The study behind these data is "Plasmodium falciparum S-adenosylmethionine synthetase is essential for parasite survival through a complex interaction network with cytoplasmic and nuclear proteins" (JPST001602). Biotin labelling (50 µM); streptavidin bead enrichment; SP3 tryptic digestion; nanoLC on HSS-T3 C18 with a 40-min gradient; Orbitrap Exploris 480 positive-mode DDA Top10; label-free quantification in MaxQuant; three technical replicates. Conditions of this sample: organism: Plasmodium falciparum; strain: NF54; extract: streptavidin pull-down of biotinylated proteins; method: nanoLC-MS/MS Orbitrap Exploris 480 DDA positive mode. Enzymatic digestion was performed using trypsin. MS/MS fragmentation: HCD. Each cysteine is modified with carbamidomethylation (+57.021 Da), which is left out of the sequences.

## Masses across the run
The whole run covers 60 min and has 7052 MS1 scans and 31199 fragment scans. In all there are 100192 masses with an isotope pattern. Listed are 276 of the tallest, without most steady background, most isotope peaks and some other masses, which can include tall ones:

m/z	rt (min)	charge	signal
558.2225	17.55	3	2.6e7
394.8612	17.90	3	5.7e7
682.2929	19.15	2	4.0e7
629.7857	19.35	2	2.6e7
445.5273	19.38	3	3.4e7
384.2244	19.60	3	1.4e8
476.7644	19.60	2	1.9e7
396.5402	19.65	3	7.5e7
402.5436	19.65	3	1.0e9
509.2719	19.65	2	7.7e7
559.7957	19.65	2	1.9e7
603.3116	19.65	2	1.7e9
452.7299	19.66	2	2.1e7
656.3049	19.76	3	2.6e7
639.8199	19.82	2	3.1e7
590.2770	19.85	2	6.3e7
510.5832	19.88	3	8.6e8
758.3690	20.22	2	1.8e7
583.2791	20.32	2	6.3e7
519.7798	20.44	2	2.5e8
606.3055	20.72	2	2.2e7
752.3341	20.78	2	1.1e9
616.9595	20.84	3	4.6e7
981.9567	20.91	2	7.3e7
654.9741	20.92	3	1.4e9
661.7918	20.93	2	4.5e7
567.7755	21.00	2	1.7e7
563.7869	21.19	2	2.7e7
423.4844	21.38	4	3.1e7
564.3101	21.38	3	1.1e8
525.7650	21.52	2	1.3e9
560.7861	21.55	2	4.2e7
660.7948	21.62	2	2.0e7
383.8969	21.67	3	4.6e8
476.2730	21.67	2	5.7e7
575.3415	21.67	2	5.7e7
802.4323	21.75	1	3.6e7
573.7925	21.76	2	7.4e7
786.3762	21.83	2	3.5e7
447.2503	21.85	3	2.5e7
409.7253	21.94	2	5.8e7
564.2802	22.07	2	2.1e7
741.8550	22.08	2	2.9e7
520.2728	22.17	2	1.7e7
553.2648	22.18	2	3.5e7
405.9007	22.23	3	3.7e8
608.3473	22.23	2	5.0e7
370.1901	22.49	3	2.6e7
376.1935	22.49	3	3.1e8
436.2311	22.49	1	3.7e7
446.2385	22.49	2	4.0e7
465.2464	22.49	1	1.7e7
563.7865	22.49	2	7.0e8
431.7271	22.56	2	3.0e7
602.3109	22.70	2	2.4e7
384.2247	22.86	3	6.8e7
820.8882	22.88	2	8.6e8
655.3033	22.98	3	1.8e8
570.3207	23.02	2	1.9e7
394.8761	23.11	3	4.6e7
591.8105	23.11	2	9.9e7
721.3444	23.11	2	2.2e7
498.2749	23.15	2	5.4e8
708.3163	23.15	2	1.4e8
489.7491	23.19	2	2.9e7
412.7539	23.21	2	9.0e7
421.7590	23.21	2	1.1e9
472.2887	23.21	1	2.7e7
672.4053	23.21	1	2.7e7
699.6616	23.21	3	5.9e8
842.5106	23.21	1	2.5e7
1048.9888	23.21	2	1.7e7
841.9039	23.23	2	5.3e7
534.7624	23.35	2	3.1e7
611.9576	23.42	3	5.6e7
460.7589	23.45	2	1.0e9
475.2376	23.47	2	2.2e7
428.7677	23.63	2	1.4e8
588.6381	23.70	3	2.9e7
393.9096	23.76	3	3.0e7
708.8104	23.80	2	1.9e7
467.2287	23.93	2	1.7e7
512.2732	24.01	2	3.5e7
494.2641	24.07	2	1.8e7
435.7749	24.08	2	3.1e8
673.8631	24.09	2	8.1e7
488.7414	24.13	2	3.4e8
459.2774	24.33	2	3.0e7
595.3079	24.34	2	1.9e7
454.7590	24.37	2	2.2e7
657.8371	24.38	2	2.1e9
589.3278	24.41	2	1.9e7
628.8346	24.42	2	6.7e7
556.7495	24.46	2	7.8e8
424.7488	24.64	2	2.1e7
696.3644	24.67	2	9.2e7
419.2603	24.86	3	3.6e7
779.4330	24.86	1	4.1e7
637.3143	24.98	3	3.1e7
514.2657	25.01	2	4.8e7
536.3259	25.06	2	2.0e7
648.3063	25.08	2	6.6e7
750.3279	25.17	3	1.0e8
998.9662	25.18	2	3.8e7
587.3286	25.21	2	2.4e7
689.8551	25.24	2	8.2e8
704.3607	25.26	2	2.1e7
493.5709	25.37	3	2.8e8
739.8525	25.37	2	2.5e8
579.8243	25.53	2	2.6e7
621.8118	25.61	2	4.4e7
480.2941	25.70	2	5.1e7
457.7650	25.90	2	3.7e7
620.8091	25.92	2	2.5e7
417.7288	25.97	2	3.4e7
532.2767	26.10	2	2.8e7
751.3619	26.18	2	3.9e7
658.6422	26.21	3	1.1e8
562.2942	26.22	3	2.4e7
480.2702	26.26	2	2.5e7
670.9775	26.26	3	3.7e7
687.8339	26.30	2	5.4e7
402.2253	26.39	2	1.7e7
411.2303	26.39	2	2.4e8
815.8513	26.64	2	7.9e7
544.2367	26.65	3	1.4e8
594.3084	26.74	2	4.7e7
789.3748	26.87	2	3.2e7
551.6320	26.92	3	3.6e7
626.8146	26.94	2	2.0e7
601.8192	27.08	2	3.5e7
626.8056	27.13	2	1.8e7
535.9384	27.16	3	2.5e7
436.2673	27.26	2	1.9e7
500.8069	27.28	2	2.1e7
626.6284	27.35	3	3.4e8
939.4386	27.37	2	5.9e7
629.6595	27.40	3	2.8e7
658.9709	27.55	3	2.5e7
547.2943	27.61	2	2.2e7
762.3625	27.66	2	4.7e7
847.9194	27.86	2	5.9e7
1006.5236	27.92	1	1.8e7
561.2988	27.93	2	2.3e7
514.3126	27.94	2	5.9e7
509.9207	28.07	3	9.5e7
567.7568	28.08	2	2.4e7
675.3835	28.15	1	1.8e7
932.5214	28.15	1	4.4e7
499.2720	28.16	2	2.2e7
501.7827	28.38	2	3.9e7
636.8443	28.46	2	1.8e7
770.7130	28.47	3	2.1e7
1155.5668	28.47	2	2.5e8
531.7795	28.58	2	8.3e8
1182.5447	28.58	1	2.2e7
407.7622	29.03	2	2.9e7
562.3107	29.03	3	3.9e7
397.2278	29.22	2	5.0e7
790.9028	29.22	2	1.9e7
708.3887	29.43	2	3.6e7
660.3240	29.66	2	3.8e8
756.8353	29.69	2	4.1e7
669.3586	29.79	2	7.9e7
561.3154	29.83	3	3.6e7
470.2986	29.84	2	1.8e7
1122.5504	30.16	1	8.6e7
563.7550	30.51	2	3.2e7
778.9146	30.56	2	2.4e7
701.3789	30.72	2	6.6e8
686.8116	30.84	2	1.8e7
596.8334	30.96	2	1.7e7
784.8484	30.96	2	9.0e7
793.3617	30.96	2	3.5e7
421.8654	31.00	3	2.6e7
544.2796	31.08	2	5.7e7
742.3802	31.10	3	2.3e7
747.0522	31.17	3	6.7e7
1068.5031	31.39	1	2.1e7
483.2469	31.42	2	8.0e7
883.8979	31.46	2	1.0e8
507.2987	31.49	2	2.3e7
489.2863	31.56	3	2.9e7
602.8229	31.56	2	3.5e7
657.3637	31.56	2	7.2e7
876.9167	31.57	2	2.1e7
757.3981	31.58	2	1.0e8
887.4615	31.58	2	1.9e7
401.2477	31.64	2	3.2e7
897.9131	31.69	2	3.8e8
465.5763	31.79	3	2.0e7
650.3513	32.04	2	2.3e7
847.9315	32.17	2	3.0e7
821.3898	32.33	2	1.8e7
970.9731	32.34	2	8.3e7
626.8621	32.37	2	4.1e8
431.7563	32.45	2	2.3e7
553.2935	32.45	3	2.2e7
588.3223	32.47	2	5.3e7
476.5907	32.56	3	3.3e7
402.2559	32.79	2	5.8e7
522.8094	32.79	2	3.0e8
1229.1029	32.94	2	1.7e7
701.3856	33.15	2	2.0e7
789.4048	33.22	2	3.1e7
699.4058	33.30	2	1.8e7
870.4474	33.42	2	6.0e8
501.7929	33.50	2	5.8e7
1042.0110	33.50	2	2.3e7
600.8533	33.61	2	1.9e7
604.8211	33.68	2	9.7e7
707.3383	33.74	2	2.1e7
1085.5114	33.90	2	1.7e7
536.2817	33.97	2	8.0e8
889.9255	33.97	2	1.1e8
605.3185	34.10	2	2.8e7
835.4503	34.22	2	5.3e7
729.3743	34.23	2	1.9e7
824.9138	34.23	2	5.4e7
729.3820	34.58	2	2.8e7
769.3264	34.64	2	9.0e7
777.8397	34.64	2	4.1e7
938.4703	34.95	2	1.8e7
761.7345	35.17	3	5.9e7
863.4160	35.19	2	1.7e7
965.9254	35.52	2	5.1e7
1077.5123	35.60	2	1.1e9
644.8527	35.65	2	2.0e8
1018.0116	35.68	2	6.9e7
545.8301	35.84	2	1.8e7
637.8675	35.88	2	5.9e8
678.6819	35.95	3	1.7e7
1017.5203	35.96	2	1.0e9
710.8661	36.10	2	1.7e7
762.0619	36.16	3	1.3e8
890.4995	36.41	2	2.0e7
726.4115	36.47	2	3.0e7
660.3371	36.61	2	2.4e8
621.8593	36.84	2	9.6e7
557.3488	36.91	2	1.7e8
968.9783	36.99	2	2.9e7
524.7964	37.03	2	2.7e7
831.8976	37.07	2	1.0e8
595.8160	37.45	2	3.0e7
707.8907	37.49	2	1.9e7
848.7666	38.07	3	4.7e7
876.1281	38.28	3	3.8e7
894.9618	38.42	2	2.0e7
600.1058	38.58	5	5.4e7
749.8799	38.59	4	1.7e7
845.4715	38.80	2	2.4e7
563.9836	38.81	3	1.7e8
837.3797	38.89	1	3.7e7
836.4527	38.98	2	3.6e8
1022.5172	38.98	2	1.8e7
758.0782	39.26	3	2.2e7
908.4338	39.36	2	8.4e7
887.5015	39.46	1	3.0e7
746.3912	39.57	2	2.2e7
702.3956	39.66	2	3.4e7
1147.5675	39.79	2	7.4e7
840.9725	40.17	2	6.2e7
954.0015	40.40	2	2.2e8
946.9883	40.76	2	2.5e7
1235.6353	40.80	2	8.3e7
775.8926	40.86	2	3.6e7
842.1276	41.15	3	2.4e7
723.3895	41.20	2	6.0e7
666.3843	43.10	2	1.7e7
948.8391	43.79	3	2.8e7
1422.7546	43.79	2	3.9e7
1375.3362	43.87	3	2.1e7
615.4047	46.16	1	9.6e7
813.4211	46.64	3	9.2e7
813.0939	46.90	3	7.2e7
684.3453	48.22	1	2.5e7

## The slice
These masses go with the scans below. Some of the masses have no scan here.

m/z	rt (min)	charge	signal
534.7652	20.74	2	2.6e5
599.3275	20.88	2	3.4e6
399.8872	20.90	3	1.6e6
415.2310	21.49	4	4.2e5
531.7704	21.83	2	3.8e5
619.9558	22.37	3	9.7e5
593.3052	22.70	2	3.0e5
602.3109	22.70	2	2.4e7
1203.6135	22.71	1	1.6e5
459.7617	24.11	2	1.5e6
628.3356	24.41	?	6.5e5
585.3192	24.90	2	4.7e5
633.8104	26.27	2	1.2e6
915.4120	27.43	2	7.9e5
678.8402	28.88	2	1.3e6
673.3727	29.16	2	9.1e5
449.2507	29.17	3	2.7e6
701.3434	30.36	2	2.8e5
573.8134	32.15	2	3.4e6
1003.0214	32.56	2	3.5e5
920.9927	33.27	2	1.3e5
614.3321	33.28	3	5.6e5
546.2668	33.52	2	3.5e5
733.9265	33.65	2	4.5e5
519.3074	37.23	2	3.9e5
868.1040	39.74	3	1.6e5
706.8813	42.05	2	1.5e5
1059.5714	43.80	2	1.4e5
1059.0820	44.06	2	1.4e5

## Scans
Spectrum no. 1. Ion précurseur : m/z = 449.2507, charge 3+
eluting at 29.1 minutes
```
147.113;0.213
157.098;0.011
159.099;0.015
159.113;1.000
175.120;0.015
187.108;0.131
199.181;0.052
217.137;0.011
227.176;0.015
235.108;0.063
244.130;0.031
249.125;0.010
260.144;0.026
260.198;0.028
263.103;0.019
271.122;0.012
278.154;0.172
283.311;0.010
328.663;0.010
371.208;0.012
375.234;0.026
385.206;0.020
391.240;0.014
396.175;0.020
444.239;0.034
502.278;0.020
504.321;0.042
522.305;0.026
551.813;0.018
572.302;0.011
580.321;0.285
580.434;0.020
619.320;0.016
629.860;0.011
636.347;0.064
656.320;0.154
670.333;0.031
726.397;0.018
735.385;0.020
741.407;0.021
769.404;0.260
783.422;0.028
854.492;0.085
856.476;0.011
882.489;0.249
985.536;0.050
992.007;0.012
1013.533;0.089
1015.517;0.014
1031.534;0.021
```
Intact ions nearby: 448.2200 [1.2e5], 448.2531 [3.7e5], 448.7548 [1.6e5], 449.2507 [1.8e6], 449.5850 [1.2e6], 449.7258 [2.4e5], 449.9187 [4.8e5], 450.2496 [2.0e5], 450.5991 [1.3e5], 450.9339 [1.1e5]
Candidate sequences:
  SVGVMRPDLIMK | confident, 99%
Peak identities:
147.113 y1
157.098 internal VG
159.113 a2
187.108 b2
199.181 internal LI-CO
227.176 internal LI
244.130 b3
260.144 y2-H2O
278.154 y2
391.240 y3
444.239 internal GVMR
502.278 y8^2+
504.321 y4
551.813 y9^2+
580.321 y10^2+
629.860 y11^2+
854.492 y7-H2O
985.536 y8-H2O

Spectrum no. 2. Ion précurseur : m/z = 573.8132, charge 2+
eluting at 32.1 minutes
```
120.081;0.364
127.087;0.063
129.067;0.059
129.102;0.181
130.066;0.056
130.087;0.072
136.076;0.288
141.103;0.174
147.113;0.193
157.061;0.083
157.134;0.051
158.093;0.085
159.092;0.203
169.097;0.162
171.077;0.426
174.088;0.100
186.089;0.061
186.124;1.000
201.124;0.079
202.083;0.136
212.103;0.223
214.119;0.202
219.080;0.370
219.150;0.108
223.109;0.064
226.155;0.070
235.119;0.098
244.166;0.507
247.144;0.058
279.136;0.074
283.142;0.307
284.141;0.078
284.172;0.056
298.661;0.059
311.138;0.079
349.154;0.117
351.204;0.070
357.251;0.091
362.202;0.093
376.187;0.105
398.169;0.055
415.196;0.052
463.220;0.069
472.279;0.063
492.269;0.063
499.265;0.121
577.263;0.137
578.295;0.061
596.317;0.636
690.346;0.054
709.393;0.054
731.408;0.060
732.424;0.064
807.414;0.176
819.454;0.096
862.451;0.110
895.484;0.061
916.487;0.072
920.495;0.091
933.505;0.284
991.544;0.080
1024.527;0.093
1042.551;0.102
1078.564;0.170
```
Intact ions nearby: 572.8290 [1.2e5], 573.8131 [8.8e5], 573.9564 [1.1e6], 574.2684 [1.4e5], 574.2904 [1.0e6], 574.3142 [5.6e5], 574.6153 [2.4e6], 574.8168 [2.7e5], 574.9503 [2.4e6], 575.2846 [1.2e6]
Candidate sequences:
  NVNSFLDIPK | confident, 99%
Peak identities:
120.081 F immonium
129.102 y1-H2O
130.087 y1-NH3
147.113 y1
186.124 a2
214.119 b2
226.155 y2-H2O
244.166 y2
311.138 b3-NH3
357.251 y3
376.187 internal FLD
398.169 b4-NH3
415.196 b4
463.220 internal SFLD
472.279 y4
732.424 y6
819.454 y7
916.487 y8-NH3
933.505 y8
Probable co-eluting peptide: NSSYFVEWIPHNTK [z=3] - b2 202.083, y3 362.202, y4 499.265, y5 596.317, y7 895.484, y8 1024.527

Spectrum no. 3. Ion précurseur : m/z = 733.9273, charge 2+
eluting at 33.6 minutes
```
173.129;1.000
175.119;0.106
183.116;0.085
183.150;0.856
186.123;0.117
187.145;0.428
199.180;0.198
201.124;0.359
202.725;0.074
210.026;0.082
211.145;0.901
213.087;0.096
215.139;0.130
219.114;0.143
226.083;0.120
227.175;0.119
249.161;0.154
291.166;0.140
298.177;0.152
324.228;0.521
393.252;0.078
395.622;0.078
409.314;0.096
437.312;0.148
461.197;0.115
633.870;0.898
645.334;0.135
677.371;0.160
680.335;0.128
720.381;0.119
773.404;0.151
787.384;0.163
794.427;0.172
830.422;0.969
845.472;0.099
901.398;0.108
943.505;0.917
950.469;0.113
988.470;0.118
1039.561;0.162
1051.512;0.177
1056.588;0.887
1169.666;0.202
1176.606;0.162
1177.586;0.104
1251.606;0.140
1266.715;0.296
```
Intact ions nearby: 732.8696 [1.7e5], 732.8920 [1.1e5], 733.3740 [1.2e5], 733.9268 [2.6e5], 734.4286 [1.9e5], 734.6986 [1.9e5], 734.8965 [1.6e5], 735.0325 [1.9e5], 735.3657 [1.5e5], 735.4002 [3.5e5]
Candidate sequences:
  SIPIIIGQK[Biotin]GSK | probable, 90%
Peak identities:
173.129 a2
183.116 b2-H2O
183.150 internal IP-CO
199.180 internal II-CO
201.124 b2
211.145 internal IP
227.175 internal II
291.166 y3
298.177 b3
324.228 internal IPI
393.252 b4-H2O
437.312 internal IPII
633.870 y10^2+
645.334 y4
773.404 y5
830.422 y6
943.505 y7
1039.561 y8-NH3
1056.588 y8
1169.666 y9
1266.715 y10

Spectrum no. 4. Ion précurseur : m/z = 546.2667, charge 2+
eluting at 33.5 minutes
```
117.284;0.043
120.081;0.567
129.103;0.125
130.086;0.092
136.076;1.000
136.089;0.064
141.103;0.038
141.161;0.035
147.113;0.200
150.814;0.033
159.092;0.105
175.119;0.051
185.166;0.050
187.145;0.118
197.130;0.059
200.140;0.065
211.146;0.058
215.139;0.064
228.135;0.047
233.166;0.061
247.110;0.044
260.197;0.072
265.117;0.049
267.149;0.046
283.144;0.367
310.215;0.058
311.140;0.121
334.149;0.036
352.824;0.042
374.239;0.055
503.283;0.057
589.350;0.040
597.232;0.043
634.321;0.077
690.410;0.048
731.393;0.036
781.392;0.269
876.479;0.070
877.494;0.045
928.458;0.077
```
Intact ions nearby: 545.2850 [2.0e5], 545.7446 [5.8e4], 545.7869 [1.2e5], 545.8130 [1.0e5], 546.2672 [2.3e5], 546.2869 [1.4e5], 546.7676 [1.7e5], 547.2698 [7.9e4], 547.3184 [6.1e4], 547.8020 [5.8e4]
Candidate sequences:
  YFFMENLK | confident, 99%
Peak identities:
120.081 F immonium
129.103 y1-H2O
130.086 y1-NH3
136.076 Y immonium
147.113 y1
200.140 internal NL-CO
228.135 internal NL
260.197 y2
283.144 a2
311.140 b2
374.239 y3
503.283 y4
634.321 y5
781.392 y6
928.458 y7

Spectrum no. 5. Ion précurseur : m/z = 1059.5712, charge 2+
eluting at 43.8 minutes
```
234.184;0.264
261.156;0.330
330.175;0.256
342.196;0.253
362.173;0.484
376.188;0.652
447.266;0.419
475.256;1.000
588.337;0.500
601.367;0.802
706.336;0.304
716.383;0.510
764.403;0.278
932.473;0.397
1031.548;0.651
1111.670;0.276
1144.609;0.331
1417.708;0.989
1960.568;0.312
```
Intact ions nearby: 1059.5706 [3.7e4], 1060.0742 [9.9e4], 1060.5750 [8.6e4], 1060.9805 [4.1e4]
Candidate sequences:
  IDFVLIGSEIVTDN[Deamidated]GGIINK | confident, 99%
Peak identities:
261.156 y2
362.173 internal DFV
376.188 b3
475.256 b4
588.337 b5
601.367 y6
716.383 y7
932.473 y9
1031.548 y10
1144.609 y11
1417.708 y14

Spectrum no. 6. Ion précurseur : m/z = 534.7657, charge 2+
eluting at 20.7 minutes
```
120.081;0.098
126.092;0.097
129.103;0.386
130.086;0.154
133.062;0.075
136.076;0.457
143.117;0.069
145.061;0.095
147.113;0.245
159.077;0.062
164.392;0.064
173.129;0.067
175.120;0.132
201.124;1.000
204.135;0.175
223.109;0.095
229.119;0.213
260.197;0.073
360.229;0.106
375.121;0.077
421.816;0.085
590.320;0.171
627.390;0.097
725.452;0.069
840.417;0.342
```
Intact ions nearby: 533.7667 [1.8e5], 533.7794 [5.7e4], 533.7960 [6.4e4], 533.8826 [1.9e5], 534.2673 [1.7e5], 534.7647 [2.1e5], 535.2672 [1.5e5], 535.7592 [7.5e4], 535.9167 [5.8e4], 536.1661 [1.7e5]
Candidate sequences:
  DLSYTEGVGK | confident, 99%
Peak identities:
129.103 y1-H2O
130.086 y1-NH3
136.076 Y immonium
147.113 y1
201.124 a2
204.135 y2
229.119 b2
360.229 y4
590.320 y6
840.417 y8

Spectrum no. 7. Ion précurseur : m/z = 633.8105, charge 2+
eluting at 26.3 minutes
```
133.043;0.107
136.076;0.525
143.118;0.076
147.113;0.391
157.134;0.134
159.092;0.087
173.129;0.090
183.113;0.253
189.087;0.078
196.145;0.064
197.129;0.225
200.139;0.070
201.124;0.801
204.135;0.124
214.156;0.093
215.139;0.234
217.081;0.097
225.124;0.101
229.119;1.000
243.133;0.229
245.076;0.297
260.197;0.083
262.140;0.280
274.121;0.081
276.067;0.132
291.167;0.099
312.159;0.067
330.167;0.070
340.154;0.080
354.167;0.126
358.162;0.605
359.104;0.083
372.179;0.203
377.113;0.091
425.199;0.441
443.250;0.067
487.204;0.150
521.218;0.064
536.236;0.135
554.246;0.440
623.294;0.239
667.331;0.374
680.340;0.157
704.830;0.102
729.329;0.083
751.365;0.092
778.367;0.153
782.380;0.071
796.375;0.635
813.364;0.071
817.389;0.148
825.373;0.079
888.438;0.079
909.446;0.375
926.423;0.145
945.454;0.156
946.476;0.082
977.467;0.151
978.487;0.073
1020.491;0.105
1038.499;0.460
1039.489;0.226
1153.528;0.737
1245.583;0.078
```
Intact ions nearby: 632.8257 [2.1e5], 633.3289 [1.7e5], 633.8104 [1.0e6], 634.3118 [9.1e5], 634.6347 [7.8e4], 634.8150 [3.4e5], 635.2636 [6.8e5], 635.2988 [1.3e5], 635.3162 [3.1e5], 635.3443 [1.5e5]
Candidate sequences:
  IDEIEIEYDK | confident, 99%
Peak identities:
136.076 Y immonium
147.113 y1
201.124 a2
215.139 internal EI-CO
217.081 internal DE-CO
225.124 internal EI-H2O
229.119 b2
243.133 internal EI
245.076 internal DE
262.140 y2
330.167 a3
340.154 b3-H2O
354.167 internal EIE-H2O
358.162 b3
372.179 internal EIE
425.199 y3
487.204 internal DEIE
536.236 y4-H2O
554.246 y4
667.331 y5
778.367 y6-H2O
796.375 y6
1020.491 y8-H2O
1038.499 y8
1153.528 y9

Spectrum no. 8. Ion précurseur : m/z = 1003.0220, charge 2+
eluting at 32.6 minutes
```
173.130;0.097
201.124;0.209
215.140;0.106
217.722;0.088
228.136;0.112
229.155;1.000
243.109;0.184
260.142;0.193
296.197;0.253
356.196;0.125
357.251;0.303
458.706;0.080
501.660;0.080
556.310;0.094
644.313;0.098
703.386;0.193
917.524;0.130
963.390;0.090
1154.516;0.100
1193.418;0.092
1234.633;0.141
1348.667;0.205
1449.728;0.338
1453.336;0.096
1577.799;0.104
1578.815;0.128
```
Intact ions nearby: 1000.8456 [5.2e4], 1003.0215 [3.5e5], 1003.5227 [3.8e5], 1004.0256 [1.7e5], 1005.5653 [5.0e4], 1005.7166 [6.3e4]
Candidate sequences:
  LSLNQTNSETTLSGAMKPL | confident, 99%
Peak identities:
173.130 a2
201.124 b2
215.140 internal TL
228.136 internal LN
229.155 y2
243.109 internal NQ
260.142 internal MK
296.197 b3-H2O
356.196 internal LNQ
357.251 y3
556.310 b5
703.386 y7
917.524 y9
1234.633 y12
1348.667 y13
1449.728 y14
1577.799 y15
1578.815 y15 isotope

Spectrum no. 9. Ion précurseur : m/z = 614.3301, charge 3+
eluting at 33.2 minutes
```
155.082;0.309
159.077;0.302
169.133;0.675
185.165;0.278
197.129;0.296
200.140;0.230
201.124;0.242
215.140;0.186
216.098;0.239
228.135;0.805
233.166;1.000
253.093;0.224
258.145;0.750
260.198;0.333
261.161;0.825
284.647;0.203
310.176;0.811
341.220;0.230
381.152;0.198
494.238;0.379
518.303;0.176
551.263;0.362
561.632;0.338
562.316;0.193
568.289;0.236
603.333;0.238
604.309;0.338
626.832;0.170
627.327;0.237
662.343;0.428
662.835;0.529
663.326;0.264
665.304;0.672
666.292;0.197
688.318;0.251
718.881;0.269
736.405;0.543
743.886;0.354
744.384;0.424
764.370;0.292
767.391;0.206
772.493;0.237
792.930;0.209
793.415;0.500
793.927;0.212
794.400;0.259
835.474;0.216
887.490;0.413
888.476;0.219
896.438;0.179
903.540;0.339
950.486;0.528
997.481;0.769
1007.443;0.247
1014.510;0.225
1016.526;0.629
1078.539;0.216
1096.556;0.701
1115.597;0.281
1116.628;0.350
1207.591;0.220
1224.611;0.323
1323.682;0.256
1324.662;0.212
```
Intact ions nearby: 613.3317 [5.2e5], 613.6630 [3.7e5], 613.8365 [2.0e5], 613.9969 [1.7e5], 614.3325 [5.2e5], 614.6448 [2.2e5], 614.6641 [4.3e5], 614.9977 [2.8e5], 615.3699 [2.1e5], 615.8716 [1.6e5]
Candidate sequences:
  SGIFIVQVTEDKVDYK | confident, 99%
Peak identities:
258.145 b3
310.176 y2
341.220 internal IVQ
518.303 b5
662.343 y11^2+
718.881 y12^2+
767.391 y6
896.438 y7
997.481 y8
1078.539 y9-H2O
1096.556 y9
1207.591 y10-NH3
1224.611 y10
1323.682 y11

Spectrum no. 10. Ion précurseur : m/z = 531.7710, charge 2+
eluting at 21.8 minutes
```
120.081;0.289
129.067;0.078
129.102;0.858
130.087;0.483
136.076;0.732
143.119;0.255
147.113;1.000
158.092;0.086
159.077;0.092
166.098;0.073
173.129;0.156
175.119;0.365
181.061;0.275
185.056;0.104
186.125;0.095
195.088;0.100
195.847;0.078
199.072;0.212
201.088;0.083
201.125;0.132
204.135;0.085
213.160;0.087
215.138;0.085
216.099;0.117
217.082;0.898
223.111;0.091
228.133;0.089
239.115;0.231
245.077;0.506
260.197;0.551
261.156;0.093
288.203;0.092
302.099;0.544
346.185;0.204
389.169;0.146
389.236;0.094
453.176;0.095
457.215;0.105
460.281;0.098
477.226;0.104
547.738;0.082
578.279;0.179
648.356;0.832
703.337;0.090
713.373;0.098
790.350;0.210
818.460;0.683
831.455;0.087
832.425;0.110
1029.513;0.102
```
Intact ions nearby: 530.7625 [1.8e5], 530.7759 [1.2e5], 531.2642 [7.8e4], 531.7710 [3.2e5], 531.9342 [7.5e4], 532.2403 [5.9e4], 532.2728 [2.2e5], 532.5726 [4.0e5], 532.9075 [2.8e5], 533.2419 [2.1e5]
Candidate sequences:
  DEGISTAELK | confident, 99%
Peak identities:
129.102 y1-H2O
130.087 y1-NH3
147.113 y1
173.129 internal IS-CO
201.088 internal AE
201.125 internal IS
217.082 a2
245.077 b2
260.197 y2
302.099 b3
389.169 internal STAE
389.236 y3
460.281 y4
648.356 y6
818.460 y8

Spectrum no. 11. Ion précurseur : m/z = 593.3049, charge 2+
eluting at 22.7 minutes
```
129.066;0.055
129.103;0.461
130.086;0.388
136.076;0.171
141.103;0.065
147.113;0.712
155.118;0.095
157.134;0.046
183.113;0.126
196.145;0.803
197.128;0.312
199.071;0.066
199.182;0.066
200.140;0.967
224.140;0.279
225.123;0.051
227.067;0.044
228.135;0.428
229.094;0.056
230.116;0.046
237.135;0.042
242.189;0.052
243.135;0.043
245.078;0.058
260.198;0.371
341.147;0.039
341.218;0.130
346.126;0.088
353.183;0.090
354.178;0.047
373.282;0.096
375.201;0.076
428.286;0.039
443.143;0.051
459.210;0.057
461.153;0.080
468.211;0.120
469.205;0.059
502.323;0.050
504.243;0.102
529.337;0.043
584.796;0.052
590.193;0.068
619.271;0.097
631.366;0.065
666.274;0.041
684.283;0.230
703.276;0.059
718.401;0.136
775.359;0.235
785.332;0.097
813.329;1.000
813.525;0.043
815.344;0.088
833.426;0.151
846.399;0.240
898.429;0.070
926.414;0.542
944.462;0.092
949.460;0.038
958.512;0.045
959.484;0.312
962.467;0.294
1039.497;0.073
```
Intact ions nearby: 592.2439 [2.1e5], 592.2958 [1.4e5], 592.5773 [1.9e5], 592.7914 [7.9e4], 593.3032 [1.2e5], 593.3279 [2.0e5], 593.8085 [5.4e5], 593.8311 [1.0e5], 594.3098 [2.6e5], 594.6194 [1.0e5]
Candidate sequences:
  QIE[Dehydrated]DSEEIIK | likely, 65%
Peak identities:
129.103 y1-H2O
130.086 y1-NH3
147.113 y1
199.071 internal E[Dehydrated]D-CO
224.140 b2-H2O
225.123 b2-NH3
227.067 internal E[Dehydrated]D
242.189 y2-H2O
243.135 internal EI
260.198 y2
346.126 internal SEE
353.183 b3
373.282 y3
443.143 internal E[Dehydrated]DSE
459.210 internal SEEI
461.153 internal DSEE
468.211 b4
502.323 y4
584.796 p-NH3^2+
631.366 y5
666.274 b6-H2O
684.283 b6
718.401 y6
785.332 a7
813.329 b7
833.426 y7
926.414 b8
944.462 y8
1039.497 b9

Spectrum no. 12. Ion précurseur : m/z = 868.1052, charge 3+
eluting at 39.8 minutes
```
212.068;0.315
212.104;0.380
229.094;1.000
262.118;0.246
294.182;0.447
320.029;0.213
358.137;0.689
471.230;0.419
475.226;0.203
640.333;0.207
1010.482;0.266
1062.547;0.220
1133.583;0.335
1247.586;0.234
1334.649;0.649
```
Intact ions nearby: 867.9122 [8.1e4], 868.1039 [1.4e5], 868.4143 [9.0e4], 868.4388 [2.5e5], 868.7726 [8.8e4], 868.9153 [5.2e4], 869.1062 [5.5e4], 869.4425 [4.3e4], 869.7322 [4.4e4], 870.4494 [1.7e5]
Candidate sequences:
  NNEIIDIQNTLSNAQFFENLHK | probable, 90%
Peak identities:
212.068 b2-NH3
229.094 b2
358.137 b3
640.333 y5
1062.547 y8
1133.583 y9
1334.649 y11

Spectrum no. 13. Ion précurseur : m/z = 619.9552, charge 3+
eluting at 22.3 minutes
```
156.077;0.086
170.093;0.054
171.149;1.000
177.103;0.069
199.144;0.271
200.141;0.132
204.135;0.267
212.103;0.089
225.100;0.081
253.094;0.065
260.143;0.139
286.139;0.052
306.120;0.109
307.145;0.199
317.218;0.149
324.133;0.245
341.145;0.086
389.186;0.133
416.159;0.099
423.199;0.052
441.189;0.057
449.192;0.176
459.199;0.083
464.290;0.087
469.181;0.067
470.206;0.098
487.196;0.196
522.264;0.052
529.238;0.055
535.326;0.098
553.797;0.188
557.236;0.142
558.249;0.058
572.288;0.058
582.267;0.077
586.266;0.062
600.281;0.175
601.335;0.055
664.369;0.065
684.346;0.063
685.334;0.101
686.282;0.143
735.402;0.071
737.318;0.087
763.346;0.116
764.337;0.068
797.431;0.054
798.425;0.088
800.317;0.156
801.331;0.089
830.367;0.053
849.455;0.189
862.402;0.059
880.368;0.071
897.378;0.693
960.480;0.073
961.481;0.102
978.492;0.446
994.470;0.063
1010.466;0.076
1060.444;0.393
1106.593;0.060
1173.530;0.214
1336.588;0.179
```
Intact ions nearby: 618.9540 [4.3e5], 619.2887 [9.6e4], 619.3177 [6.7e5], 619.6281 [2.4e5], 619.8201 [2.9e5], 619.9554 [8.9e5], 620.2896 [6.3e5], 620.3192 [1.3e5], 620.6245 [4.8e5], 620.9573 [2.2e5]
Candidate sequences:
  VVAN[Deamidated]HYIYPNESYCK | probable, 95%
Peak identities:
171.149 a2
199.144 b2
212.103 internal PN
225.100 internal N[Deamidated]H-CO
253.094 internal N[Deamidated]H
286.139 internal VAN[Deamidated]
307.145 y2
341.145 internal PNE
416.159 internal N[Deamidated]HY
423.199 internal VAN[Deamidated]H
449.192 y7^2+
470.206 y3
487.196 internal AN[Deamidated]HY
522.264 b5
529.238 internal N[Deamidated]HYI
557.236 y4
685.334 b6
686.282 y5
737.318 y11^2+
798.425 b7
800.317 y6
830.367 y13^2+
897.378 y7
961.481 b8
1060.444 y8
1173.530 y9
1336.588 y10

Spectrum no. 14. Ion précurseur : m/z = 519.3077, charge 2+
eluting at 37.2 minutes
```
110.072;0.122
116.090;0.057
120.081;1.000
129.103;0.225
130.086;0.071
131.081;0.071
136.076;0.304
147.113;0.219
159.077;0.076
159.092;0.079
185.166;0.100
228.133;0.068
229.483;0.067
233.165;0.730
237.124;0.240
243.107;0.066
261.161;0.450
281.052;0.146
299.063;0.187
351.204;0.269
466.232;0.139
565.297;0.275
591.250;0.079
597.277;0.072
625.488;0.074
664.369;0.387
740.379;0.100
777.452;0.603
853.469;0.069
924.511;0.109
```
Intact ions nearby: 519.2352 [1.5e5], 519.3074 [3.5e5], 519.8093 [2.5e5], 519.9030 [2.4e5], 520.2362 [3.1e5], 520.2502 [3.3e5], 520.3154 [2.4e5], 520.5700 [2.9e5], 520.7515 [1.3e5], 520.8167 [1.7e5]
Candidate sequences:
  LFIVVDGFK | confident, 99%
Peak identities:
120.081 F immonium
129.103 y1-H2O
130.086 y1-NH3
147.113 y1
233.165 a2
261.161 b2
351.204 y3
466.232 y4
565.297 y5
664.369 y6
777.452 y7
924.511 y8

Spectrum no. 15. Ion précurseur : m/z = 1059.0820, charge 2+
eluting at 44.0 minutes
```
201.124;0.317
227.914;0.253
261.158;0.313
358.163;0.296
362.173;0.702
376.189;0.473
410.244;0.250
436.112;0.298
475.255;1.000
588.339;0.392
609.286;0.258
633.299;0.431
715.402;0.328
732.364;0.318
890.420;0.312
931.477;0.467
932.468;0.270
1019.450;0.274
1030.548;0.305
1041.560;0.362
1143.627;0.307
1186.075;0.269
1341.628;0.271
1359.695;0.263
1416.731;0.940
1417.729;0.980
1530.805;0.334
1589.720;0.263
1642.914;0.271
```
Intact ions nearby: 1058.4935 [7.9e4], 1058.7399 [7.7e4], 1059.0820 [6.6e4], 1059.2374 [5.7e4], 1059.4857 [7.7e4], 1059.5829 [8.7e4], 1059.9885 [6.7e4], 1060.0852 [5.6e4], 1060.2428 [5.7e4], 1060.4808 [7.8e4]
Relative to scan 5, the neutral mass is about 0.98 Da lighter. Recurring here: scan 5's b3, b4, b5 and y2. Shifted by that mass: scan 5's y7 to 715.402, y9 to 931.477, y10 to 1030.548, y11 to 1143.627, y14 to 1416.731.
Candidate sequences:
  IDFVLIGSEIVTDNGGIINK | confident, 99%
Peak identities:
201.124 a2
261.158 y2
362.173 internal DFV
376.189 b3
475.255 b4
588.339 b5
715.402 y7
931.477 y9
1030.548 y10
1143.627 y11
1359.695 y13
1416.731 y14
1417.729 y14 isotope
1642.914 y16

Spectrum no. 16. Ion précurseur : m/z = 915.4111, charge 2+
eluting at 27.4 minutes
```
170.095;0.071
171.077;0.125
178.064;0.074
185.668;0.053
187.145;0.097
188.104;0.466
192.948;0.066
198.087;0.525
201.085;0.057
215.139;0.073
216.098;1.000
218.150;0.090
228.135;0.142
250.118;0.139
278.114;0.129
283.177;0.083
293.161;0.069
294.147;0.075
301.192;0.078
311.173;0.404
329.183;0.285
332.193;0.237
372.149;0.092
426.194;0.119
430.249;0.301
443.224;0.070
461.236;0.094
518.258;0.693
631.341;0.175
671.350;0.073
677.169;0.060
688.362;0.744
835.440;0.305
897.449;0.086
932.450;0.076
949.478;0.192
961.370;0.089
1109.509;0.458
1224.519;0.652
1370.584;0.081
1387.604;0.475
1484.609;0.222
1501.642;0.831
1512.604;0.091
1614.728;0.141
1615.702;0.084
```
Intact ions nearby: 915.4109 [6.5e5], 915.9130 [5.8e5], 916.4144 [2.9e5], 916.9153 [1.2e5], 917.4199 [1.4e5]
Candidate sequences:
  NTINYDCNFGLGENAK | confident, 99%
Peak identities:
187.145 internal TI-CO
188.104 a2
198.087 b2-H2O
215.139 internal TI
216.098 b2
218.150 y2
228.135 internal IN
250.118 internal NY-CO
278.114 internal NY
301.192 a3
311.173 b3-H2O
329.183 b3
332.193 y3
372.149 internal GENA
426.194 b4-NH3
443.224 b4
461.236 y4
518.258 y5
631.341 y6
688.362 y7
835.440 y8
932.450 y9-NH3
949.478 y9
1109.509 y10
1224.519 y11
1370.584 y12-NH3
1387.604 y12
1484.609 y13-NH3
1501.642 y13
1614.728 y14

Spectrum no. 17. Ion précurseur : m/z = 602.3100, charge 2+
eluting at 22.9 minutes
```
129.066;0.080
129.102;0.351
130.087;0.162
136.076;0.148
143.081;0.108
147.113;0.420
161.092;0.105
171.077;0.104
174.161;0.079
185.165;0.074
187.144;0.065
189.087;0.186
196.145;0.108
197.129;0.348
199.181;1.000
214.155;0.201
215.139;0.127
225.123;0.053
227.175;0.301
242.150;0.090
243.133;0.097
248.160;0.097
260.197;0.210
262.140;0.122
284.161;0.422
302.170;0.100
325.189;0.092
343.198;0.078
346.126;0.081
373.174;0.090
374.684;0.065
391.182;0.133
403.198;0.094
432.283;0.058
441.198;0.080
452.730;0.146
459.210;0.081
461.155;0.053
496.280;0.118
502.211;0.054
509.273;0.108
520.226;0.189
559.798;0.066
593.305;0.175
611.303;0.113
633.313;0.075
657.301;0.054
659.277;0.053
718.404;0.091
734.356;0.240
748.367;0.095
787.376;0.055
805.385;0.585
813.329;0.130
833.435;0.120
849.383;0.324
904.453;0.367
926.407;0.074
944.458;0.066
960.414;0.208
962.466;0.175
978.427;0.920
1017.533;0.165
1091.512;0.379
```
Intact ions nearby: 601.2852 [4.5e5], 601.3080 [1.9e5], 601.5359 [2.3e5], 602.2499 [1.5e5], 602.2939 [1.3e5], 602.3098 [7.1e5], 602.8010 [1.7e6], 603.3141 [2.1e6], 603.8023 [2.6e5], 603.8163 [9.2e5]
Candidate sequences:
  QIEDSEEIIK | confident, 99%
Peak identities:
129.102 y1-H2O
130.087 y1-NH3
147.113 y1
214.155 a2
225.123 b2-NH3
242.150 b2
260.197 y2
343.198 a3
593.305 p-H2O^2+
718.404 y6
813.329 b7-H2O
833.435 y7
926.407 b8-H2O
944.458 y8-H2O
962.466 y8

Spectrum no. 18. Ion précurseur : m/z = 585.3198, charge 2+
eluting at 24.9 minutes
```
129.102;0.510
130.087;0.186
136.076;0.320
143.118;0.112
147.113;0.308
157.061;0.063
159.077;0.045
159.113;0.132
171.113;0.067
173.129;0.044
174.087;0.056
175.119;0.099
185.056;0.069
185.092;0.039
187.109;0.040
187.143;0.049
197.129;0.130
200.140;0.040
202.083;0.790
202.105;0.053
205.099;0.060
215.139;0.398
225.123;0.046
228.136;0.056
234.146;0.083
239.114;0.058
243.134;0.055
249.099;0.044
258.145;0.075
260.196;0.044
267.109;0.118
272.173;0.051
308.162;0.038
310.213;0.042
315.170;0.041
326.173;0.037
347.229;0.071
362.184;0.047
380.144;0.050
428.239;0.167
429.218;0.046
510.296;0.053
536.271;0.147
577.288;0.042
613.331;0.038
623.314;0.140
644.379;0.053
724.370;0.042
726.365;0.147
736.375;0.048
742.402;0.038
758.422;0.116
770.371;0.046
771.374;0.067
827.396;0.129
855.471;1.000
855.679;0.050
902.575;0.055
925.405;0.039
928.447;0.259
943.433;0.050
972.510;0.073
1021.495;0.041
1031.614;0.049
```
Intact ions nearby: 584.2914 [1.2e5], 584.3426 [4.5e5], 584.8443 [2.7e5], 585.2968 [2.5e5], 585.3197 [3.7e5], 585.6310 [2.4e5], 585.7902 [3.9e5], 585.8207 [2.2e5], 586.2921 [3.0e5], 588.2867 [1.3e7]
Candidate sequences:
  SNIPNENILR | confident, 98%
Peak identities:
174.087 a2
175.119 y1
185.056 b2-NH3
202.083 b2
315.170 b3
428.239 y7^2+
644.379 y5
758.422 y6
855.471 y7
Probable co-eluting peptide: EITGFSPYEK [z=2] - y1 147.113, b2 243.134, y4 536.271, y6 770.371, y7 827.396, y8 928.447

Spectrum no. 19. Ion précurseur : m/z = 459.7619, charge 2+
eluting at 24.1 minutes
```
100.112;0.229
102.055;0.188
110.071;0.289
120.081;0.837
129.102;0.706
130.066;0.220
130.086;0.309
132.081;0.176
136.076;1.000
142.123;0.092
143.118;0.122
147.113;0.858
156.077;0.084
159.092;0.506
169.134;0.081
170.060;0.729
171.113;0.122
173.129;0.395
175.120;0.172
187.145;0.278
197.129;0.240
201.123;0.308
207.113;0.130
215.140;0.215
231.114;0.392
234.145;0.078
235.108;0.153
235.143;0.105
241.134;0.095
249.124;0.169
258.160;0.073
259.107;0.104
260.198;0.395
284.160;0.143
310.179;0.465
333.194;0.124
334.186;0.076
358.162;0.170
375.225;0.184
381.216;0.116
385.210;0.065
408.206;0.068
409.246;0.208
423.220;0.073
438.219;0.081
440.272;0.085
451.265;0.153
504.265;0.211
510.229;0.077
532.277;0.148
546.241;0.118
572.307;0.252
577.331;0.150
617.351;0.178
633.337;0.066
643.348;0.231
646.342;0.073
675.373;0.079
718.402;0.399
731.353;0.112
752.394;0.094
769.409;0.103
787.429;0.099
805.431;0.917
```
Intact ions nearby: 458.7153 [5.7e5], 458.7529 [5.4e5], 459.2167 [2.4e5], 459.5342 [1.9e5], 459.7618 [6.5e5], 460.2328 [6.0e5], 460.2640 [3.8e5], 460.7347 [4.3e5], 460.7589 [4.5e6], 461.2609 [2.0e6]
Candidate sequences:
  ISTLEDLK | confident, 99%
Peak identities:
102.055 E immonium
129.102 y1-H2O
130.086 y1-NH3
147.113 y1
173.129 a2
201.123 b2
260.198 y2
284.160 b3-H2O
358.162 internal LED
375.225 y3
504.265 y4
617.351 y5
718.402 y6
805.431 y7

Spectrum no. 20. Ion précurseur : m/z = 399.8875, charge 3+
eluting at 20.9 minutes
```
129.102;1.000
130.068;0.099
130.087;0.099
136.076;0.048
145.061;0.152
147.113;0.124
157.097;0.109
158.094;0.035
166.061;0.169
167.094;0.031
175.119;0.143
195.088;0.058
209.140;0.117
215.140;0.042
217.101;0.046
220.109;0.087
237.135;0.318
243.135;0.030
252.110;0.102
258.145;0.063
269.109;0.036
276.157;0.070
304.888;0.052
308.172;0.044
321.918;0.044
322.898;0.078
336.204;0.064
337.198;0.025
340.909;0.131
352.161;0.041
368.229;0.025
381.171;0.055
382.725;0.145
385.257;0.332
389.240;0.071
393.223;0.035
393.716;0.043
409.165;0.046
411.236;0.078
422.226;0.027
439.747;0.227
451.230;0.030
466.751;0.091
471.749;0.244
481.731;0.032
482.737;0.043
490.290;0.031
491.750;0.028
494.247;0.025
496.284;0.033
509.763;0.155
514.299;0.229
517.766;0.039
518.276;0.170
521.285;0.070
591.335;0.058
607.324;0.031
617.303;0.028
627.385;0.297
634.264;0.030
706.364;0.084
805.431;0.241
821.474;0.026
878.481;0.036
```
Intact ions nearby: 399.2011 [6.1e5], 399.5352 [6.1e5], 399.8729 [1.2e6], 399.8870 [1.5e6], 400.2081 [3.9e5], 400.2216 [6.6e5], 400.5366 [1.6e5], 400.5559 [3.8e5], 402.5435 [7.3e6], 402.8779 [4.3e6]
Candidate sequences:
  GVVHVDTTLEK | confident, 99%
Peak identities:
129.102 a2
130.068 y2-NH3^2+
130.087 y1-NH3
147.113 y1
157.097 b2
215.140 internal TL
237.135 y4-NH3^2+
243.135 internal LE
258.145 y2-H2O
276.157 y2
336.204 internal VVH
352.161 internal HVD
389.240 y3
393.223 b4
451.230 internal VHVD
471.749 y8^2+
490.290 y4
521.285 y9^2+
591.335 y5
607.324 b6
706.364 y6
805.431 y7

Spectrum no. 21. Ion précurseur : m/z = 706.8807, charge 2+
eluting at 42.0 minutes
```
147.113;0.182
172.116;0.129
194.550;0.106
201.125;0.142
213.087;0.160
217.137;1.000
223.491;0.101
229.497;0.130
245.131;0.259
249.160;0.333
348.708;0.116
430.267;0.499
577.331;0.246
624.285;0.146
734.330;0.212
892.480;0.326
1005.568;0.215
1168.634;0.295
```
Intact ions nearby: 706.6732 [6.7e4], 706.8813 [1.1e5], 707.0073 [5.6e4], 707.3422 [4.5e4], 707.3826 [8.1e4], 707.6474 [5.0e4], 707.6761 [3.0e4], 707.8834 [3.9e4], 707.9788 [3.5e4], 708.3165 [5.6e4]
Candidate sequences:
  MIYLDSLFPSVK | confident, 99%
Peak identities:
147.113 y1
201.125 internal SL
217.137 a2
245.131 b2
430.267 y4
577.331 y5
892.480 y8
1005.568 y9
1168.634 y10

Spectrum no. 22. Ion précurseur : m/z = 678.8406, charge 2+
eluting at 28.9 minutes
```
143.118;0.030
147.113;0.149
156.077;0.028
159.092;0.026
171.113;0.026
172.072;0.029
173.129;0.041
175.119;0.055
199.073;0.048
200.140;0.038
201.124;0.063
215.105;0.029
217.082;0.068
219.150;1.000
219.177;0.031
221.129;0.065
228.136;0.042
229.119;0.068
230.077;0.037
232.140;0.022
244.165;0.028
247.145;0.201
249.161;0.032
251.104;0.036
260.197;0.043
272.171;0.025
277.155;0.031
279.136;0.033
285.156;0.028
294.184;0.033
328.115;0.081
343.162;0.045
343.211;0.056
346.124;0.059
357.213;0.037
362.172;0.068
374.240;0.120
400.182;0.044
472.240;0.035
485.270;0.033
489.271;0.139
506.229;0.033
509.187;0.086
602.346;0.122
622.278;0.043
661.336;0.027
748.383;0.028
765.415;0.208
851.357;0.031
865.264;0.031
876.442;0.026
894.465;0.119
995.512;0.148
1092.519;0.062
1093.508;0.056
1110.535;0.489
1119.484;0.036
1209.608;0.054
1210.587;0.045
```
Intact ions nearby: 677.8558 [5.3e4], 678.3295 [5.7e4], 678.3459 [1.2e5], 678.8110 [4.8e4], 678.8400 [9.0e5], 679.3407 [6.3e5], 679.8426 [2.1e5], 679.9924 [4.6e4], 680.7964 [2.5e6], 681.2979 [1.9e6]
Candidate sequences:
  FVDTEYIDNIK | confident, 99%
Peak identities:
147.113 y1
199.073 internal DT-H2O
200.140 internal NI-CO
201.124 internal ID-CO
215.105 internal VD
217.082 internal DT
219.150 a2
228.136 internal NI
229.119 internal ID
230.077 internal DN
247.145 b2
249.161 internal YI-CO
260.197 y2
277.155 internal YI
328.115 internal DTE-H2O
343.162 internal IDN
346.124 internal DTE
357.213 y3-NH3
362.172 b3
374.240 y3
472.240 y4-NH3
489.271 y4
506.229 internal YIDN
509.187 internal DTEY
602.346 y5
748.383 y6-NH3
765.415 y6
876.442 y7-H2O
894.465 y7
995.512 y8
1092.519 y9-H2O
1093.508 y9-NH3
1110.535 y9
1209.608 y10

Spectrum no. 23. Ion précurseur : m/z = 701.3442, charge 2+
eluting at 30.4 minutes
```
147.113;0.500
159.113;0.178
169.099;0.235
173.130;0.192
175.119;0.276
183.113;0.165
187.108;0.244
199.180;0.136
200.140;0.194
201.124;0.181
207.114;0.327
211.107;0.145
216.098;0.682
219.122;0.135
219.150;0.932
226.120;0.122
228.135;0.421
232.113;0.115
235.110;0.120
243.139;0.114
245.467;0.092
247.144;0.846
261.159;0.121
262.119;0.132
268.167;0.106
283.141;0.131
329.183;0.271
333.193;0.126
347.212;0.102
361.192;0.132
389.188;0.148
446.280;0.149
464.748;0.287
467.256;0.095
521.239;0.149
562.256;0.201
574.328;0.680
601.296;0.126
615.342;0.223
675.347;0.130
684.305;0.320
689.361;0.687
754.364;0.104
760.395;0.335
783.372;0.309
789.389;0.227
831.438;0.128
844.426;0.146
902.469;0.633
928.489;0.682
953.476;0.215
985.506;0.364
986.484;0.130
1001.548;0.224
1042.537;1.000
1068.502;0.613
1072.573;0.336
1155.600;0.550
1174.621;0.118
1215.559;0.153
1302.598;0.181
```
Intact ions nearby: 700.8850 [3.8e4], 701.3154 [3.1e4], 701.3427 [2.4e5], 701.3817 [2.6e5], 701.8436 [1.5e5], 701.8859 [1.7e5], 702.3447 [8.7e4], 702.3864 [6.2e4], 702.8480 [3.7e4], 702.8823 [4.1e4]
Candidate sequences: unidentified
Seems to contain ions of: TNIAVLNLGTNDR [z=2] - y1 175.119, b2 216.098, b3 329.183, y5 562.256, y6 675.347, y7 789.389, y8 902.469, y10 1072.573

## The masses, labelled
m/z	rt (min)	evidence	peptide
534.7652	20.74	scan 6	DLSYTEGVGK
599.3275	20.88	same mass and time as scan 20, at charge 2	GVVHVDTTLEK
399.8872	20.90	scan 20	GVVHVDTTLEK
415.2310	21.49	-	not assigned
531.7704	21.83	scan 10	DEGISTAELK
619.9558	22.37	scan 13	VVAN[Deamidated]HYIYPNESYCK
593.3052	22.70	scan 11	QIE[Dehydrated]DSEEIIK (uncertain)
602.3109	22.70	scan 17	QIEDSEEIIK
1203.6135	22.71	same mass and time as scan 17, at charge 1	QIEDSEEIIK
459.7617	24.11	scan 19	ISTLEDLK
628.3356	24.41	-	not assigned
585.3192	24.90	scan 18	SNIPNENILR
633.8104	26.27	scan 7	IDEIEIEYDK
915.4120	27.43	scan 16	NTINYDCNFGLGENAK
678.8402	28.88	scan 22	FVDTEYIDNIK
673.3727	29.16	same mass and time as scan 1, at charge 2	SVGVMRPDLIMK
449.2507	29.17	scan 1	SVGVMRPDLIMK
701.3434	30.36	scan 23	not assigned
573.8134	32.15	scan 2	NVNSFLDIPK
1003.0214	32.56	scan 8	LSLNQTNSETTLSGAMKPL
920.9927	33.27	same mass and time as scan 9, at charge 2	SGIFIVQVTEDKVDYK
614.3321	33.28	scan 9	SGIFIVQVTEDKVDYK
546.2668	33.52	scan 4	YFFMENLK
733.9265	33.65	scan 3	SIPIIIGQK[Biotin]GSK
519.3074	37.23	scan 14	LFIVVDGFK
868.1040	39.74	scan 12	NNEIIDIQNTLSNAQFFENLHK
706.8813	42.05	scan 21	MIYLDSLFPSVK
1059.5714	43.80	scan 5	IDFVLIGSEIVTDN[Deamidated]GGIINK
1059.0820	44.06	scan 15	IDFVLIGSEIVTDNGGIINK